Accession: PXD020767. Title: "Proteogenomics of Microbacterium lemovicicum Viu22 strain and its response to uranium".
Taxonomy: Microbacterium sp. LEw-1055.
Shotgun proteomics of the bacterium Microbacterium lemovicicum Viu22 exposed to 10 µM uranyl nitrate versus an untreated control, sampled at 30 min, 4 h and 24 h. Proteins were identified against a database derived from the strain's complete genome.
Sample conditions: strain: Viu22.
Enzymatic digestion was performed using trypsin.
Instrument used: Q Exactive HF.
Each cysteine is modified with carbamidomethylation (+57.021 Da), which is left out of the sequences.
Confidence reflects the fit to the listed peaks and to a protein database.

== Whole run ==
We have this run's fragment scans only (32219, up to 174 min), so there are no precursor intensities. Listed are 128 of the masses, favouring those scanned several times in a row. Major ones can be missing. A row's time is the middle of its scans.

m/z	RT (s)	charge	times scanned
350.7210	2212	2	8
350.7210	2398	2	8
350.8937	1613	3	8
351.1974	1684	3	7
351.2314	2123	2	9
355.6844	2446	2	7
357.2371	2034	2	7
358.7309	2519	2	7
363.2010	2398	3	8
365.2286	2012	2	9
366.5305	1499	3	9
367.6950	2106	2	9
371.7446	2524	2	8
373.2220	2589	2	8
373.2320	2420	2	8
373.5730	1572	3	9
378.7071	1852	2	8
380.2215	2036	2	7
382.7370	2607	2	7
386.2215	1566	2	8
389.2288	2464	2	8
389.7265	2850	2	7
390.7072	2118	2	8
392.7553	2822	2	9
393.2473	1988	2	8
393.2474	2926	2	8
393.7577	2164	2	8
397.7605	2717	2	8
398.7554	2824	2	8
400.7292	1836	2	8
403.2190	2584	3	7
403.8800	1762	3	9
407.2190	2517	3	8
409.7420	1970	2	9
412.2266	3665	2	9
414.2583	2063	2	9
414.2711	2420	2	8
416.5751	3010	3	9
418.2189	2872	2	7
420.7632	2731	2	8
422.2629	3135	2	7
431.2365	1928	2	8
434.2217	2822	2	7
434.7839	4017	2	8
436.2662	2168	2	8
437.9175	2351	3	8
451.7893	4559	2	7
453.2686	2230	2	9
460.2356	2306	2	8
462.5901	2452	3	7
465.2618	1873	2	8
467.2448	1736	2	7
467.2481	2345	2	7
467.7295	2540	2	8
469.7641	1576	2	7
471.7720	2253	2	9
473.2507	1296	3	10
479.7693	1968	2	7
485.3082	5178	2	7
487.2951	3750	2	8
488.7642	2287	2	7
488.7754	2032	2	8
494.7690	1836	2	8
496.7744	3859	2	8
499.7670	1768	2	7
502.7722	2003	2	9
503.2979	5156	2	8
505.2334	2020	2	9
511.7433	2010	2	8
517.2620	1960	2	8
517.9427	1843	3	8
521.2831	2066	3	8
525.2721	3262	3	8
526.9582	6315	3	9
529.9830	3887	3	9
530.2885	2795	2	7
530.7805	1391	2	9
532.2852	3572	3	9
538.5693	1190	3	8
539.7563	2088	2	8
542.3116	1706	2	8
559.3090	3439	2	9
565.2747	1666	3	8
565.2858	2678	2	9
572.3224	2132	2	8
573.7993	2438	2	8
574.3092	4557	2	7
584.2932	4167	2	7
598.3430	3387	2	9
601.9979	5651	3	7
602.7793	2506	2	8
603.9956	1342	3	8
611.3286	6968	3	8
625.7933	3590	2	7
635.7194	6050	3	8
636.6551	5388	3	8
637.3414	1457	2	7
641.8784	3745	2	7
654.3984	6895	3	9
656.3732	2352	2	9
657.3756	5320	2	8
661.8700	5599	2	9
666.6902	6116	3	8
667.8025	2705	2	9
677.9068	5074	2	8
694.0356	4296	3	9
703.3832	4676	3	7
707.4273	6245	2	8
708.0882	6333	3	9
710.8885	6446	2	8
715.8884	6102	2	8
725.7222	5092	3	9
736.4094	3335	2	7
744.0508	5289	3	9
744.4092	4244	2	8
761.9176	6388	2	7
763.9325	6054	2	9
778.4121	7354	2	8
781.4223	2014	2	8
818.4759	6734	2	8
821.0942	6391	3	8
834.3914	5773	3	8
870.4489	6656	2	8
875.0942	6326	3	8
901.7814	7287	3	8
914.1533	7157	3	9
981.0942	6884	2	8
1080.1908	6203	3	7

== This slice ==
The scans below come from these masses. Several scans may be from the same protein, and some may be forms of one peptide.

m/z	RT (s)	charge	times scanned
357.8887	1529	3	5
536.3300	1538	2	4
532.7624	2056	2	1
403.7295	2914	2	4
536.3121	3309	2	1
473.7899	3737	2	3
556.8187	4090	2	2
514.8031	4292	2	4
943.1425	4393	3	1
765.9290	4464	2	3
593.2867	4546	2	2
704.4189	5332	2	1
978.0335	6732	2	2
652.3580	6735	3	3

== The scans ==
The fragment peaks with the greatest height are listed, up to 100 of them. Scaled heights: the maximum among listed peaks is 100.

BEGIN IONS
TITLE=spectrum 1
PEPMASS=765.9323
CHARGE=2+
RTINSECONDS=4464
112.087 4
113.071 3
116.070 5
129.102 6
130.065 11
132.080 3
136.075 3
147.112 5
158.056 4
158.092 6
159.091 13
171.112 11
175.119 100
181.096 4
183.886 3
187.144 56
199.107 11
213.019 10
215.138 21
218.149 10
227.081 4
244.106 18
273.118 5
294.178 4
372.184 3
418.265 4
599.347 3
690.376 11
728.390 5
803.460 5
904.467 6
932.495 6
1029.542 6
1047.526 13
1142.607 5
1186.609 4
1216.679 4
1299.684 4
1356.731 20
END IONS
Peaks accounted for:
m/z 175.119: y1 +R
m/z 690.376: y6
m/z 803.460: y7 +L
m/z 932.495: y8 +E
m/z 1047.526: y9 +D
m/z 215.138: b2 +TI
m/z 599.347: b5 +IRD
m/z 728.390: b6 +E
m/z 1029.542: b9 +LST
m/z 1356.731: b12 +IVD
m/z 158.092: y1-17
m/z 273.118: y2-17
m/z 372.184: y3-17
m/z 1186.609: y10-17
m/z 1299.684: y11-17
m/z 187.144: a2
m/z 112.087: R-17 immonium
Proposed sequence: TIIRDELSTIVDR (prob. 0.90)

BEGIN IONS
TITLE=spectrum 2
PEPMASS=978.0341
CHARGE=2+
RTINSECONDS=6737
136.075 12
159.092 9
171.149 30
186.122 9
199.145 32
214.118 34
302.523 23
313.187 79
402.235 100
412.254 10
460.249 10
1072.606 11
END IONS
Peaks accounted for:
m/z 402.235: y4
m/z 1072.606: y12
m/z 199.145: b2 +VV
m/z 313.187: b3 +N
m/z 412.254: b4 +V
m/z 171.149: a2
m/z 186.122: internal-VN-28
m/z 214.118: internal-VN
m/z 159.092: W immonium
Proposed sequence: VVNVWDAVSASAVAALPGTK (prob. 0.90)

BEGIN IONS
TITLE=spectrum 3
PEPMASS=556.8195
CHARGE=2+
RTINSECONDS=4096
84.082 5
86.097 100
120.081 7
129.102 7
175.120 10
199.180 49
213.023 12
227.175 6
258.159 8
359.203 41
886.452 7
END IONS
Peaks accounted for:
m/z 175.120: y1 +R
m/z 359.203: y3 +PS
m/z 886.452: y8
m/z 227.175: b2 +LI
m/z 199.180: a2
m/z 86.097: L/I immonium
Proposed sequence: LIAELVDPSR (prob. 0.90)

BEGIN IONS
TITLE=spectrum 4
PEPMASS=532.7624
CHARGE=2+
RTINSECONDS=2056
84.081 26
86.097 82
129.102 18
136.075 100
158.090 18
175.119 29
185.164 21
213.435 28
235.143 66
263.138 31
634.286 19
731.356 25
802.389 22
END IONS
Peaks accounted for:
m/z 175.119: y1 +R
m/z 634.286: y5
m/z 731.356: y6 +P
m/z 802.389: y7 +A
m/z 263.138: b2 +VY
m/z 158.090: y1-17
m/z 235.143: a2
m/z 136.075: Y immonium
Proposed sequence: VYAPCEAVR (prob. 0.99)

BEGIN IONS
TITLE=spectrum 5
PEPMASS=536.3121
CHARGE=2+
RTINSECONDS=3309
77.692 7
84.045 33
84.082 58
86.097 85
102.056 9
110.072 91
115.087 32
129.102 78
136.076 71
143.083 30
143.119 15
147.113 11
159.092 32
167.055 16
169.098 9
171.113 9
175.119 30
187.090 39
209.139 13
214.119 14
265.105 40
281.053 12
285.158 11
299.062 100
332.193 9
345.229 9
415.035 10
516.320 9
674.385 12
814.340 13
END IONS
Peaks accounted for:
m/z 175.119: y1 +R
m/z 674.385: y6
m/z 143.083: b2 +AA
m/z 214.119: b3 +A
m/z 285.158: b4 +A
m/z 115.087: a2
m/z 84.045: E-18 immonium
m/z 86.097: L/I immonium
m/z 102.056: E immonium
Proposed sequence: AAAALTEIGVR (prob. 0.40); else AAAATARARGR (prob. 0.30)
Different peptides fit this precursor.

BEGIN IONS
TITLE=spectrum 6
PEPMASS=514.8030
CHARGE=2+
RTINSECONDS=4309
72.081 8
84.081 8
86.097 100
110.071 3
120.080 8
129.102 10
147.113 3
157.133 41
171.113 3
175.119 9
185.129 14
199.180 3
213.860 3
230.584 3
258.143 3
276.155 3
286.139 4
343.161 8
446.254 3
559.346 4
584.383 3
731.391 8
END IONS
Peaks accounted for:
m/z 147.113: y1 +K
m/z 276.155: y2 +E
m/z 446.254: y4 +GI
m/z 559.346: y5 +L
m/z 731.391: y7 +GD
m/z 185.129: b2 +AL
m/z 129.102: y1-18
m/z 258.143: y2-18
m/z 157.133: a2
m/z 171.113: internal-IG
m/z 286.139: internal-IGD
m/z 343.161: internal-GDLG
m/z 84.081: K-17 immonium
m/z 86.097: L/I immonium
Proposed sequence: ALIGDLGIEK (prob. 0.99)

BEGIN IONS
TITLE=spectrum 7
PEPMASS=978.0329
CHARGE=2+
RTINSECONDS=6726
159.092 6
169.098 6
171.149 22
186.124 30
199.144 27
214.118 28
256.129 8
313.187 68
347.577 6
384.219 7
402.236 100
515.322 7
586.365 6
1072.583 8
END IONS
The same precursor as scan 2 and at about the same time. Shared peaks include that scan's b2, b3, y4 and y12.
Peaks accounted for:
m/z 402.236: y4
m/z 515.322: y5 +L
m/z 586.365: y6 +A
m/z 1072.583: y12
m/z 199.144: b2 +VV
m/z 313.187: b3 +N
m/z 384.219: y4-18
m/z 171.149: a2
m/z 186.124: internal-VN-28
m/z 214.118: internal-VN
m/z 256.129: internal-PGT
m/z 159.092: W immonium
Proposed sequence: VVNVWDAVSASAVAALPGTK (prob. 0.90)

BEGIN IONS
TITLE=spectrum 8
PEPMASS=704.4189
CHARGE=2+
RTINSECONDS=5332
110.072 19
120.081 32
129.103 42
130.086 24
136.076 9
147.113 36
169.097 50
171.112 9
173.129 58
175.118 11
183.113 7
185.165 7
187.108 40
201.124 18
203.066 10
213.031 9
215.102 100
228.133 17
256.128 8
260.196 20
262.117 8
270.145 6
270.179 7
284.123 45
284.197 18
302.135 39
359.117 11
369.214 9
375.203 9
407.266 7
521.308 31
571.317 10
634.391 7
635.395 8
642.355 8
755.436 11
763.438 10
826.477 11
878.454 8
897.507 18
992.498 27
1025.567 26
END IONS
Peaks accounted for:
m/z 175.118: y1 +R
m/z 571.317: y5
m/z 642.355: y6 +A
m/z 755.436: y7 +L
m/z 826.477: y8 +A
m/z 897.507: y9 +A
m/z 1025.567: y10 +Q
m/z 171.112: b2 +LG
m/z 284.197: b3 +L
m/z 369.214: y7-18^2
Proposed sequence: LGLVQAALAPEIGR (prob. 0.99)
Probably co-isolated: VDSLNDEINFLK (2+, m/z 703.86): y1 147.113, b2 215.102, y2 260.196, b3 302.135, y3 407.266, y4 521.308, y5 634.391, y7 878.454, y8 992.498

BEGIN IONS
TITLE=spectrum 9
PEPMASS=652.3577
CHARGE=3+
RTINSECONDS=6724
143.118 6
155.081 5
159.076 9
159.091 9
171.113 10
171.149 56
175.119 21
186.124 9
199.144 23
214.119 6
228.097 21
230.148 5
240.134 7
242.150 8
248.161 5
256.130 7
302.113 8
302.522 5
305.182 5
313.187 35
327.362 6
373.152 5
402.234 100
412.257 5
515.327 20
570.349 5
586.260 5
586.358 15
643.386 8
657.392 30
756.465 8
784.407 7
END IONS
Same neutral mass as scan 7, in a different charge state and at about the same time. The peaks in common include that scan's b2, b3, y4, y5 and y6.
Peaks accounted for:
m/z 248.161: y2 +TK
m/z 305.182: y3 +G
m/z 402.234: y4 +P
m/z 515.327: y5 +L
m/z 586.358: y6 +A
m/z 657.392: y7 +A
m/z 756.465: y8 +V
m/z 199.144: b2 +VV
m/z 313.187: b3 +N
m/z 412.257: b4 +V
m/z 784.407: b7 +WDA
m/z 230.148: y2-18
m/z 171.149: a2
m/z 143.118: internal-AV-28
m/z 155.081: internal-PG
m/z 159.076: internal-SA
m/z 171.113: internal-AV
m/z 186.124: internal-VN-28
m/z 214.119: internal-VN
m/z 242.150: internal-AVA
m/z 256.130: internal-PGT
m/z 302.113: internal-WD
m/z 373.152: internal-WDA
m/z 159.091: W immonium
Proposed sequence: VVNVWDAVSASAVAALPGTK (prob. 0.99)

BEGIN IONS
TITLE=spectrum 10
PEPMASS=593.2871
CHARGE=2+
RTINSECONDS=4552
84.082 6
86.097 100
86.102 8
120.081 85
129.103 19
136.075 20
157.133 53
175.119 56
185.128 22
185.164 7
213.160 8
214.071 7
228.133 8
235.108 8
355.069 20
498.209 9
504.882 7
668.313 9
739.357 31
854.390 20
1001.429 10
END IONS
Peaks accounted for:
m/z 175.119: y1 +R
m/z 498.209: y3 +YC
m/z 668.313: y5 +GL
m/z 739.357: y6 +A
m/z 854.390: y7 +D
m/z 185.128: b2 +AL
m/z 157.133: a2
m/z 86.097: L/I immonium
m/z 120.081: F immonium
m/z 136.075: Y immonium
Proposed sequence: ALFDAGLYCR (prob. 0.99)

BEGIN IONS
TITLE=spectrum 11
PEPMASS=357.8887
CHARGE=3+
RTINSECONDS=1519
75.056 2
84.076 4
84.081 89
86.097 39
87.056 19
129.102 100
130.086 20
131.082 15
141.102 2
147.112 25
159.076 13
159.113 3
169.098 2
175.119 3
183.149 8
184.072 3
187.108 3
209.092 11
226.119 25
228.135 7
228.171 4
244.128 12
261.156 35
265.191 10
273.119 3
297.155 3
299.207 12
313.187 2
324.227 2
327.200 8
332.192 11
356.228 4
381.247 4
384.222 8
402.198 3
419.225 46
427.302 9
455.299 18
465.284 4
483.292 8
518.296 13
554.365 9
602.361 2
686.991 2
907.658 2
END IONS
Peaks accounted for:
m/z 147.112: y1 +K
m/z 261.156: y2 +N
m/z 131.082: y2^2
m/z 332.192: y3 +A
m/z 419.225: y4 +S
m/z 518.296: y5 +V
m/z 228.171: b2 +VK
m/z 455.299: b5 +LGG
m/z 554.365: b6 +V
m/z 129.102: y1-18
m/z 130.086: y1-17
m/z 244.128: y2-17
m/z 402.198: y4-17
m/z 324.227: b3-17
m/z 381.247: b4-17
m/z 427.302: a5
m/z 159.076: internal-SA
m/z 159.113: internal-VS-28
m/z 169.098: internal-VS-18
m/z 187.108: internal-VS
m/z 228.135: internal-LGG
m/z 273.119: internal-SAN
m/z 299.207: internal-KLG
m/z 313.187: internal-GGVV
m/z 327.200: internal-LGGV
m/z 356.228: internal-KLGG
m/z 84.081: K-17 immonium
m/z 86.097: L/I immonium
m/z 87.056: N immonium
Proposed sequence: VKLGGVVSANK (prob. 0.99)

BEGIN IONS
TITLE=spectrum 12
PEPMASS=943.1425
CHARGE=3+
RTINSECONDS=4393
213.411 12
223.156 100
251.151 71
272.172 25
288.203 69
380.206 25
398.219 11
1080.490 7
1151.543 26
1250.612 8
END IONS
Peaks accounted for:
m/z 288.203: y2 +LR
m/z 1080.490: y10
m/z 1151.543: y11 +A
m/z 1250.612: y12 +V
m/z 251.151: b2 +HI
m/z 398.219: b3 +F
m/z 380.206: b3-18
m/z 223.156: a2
Proposed sequence: HIFVQLVDDSKGHTVASASTMEADLR (prob. 0.60)

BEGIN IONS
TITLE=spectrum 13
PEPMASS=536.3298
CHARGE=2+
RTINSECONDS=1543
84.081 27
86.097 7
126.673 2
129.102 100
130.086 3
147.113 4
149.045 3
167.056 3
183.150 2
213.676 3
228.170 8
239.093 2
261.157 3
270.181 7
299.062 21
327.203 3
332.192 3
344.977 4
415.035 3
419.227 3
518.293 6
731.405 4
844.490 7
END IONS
Same neutral mass as scan 11, in a different charge state and at about the same time. The peaks in common include that scan's b2, y1, y2, y3, y4 and y5.
Peaks accounted for:
m/z 147.113: y1 +K
m/z 261.157: y2 +N
m/z 332.192: y3 +A
m/z 419.227: y4 +S
m/z 518.293: y5 +V
m/z 731.405: y8 +GGV
m/z 844.490: y9 +L
m/z 228.170: b2 +VK
m/z 129.102: y1-18
m/z 130.086: y1-17
m/z 327.203: internal-LGGV
m/z 84.081: K-17 immonium
m/z 86.097: L/I immonium
Proposed sequence: VKLGGVVSANK (prob. 0.99)

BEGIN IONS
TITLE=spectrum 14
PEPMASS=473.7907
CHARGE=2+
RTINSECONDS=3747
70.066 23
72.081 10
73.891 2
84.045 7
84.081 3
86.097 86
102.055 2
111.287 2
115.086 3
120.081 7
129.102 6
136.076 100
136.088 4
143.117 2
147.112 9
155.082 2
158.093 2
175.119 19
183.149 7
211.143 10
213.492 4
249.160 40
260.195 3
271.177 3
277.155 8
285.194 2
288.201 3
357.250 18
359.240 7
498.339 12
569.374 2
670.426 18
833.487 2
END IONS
Peaks accounted for:
m/z 175.119: y1 +R
m/z 288.201: y2 +L
m/z 498.339: y4 +PL
m/z 569.374: y5 +A
m/z 285.194: y5^2
m/z 670.426: y6 +T
m/z 833.487: y7 +Y
m/z 277.155: b2 +LY
m/z 158.093: y1-17
m/z 271.177: y2-17
m/z 249.160: a2
m/z 183.149: internal-PL-28
m/z 211.143: internal-PL
m/z 70.066: P immonium
m/z 86.097: L/I immonium
m/z 136.076: Y immonium
Proposed sequence: LYTAPLLR (prob. 0.99)

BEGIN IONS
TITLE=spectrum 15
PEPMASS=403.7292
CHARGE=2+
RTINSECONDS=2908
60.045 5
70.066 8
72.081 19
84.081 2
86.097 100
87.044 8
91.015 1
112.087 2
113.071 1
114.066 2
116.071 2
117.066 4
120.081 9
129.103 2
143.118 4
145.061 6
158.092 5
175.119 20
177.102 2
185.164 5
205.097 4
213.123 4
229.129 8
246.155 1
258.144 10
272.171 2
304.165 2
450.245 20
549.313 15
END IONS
Peaks accounted for:
m/z 175.119: y1 +R
m/z 246.155: y2 +A
m/z 450.245: y4 +GF
m/z 549.313: y5 +V
m/z 145.061: b2 +SG
m/z 258.144: b3 +L
m/z 158.092: y1-17
m/z 229.129: y2-17
m/z 60.045: a1
m/z 117.066: a2
m/z 177.102: internal-GF-28
m/z 205.097: internal-GF
m/z 304.165: internal-VGF
m/z 72.081: V immonium
m/z 86.097: L/I immonium
m/z 112.087: R-17 immonium
m/z 120.081: F immonium
Proposed sequence: SGLVGFAR (prob. 0.99)

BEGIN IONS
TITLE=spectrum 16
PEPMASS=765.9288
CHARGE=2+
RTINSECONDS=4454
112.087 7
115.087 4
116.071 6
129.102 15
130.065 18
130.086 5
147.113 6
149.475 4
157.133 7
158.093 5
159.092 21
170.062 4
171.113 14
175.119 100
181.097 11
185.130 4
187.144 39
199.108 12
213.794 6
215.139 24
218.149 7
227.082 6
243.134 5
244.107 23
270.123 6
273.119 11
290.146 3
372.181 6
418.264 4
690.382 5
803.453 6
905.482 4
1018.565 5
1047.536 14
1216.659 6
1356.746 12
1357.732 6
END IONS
Same precursor as scan 1 and at about the same time. Recurring here: that scan's b2, b12, y1, y6, y7 and y9.
Peaks accounted for:
m/z 175.119: y1 +R
m/z 290.146: y2 +D
m/z 690.382: y6
m/z 803.453: y7 +L
m/z 1047.536: y9 +DE
m/z 215.139: b2 +TI
m/z 1356.746: b12
m/z 158.093: y1-17
m/z 273.119: y2-17
m/z 372.181: y3-17
m/z 187.144: a2
m/z 243.134: internal-EL
m/z 112.087: R-17 immonium
Proposed sequence: TIIRDELSTIVDR (prob. 0.99)

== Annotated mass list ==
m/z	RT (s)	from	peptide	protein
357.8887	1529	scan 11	VKLGGVVSANK	-
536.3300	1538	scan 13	VKLGGVVSANK	-
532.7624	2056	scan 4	VYAPCEAVR	-
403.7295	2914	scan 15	SGLVGFAR	-
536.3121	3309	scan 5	AAAALTEIGVR (only a guess)	-
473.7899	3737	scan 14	LYTAPLLR	-
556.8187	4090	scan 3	LIAELVDPSR	-
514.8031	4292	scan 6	ALIGDLGIEK	-
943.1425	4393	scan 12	HIFVQLVDDSKGHTVASASTMEADLR (uncertain)	-
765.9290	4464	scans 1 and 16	TIIRDELSTIVDR	-
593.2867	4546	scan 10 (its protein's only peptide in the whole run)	ALFDAGLYCR	Aspartate aminotransferase family protein (A0A2T7WWC9) (rests on one peptide)
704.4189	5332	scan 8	LGLVQAALAPEIGR	-
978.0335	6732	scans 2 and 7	VVNVWDAVSASAVAALPGTK	-
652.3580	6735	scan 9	VVNVWDAVSASAVAALPGTK	-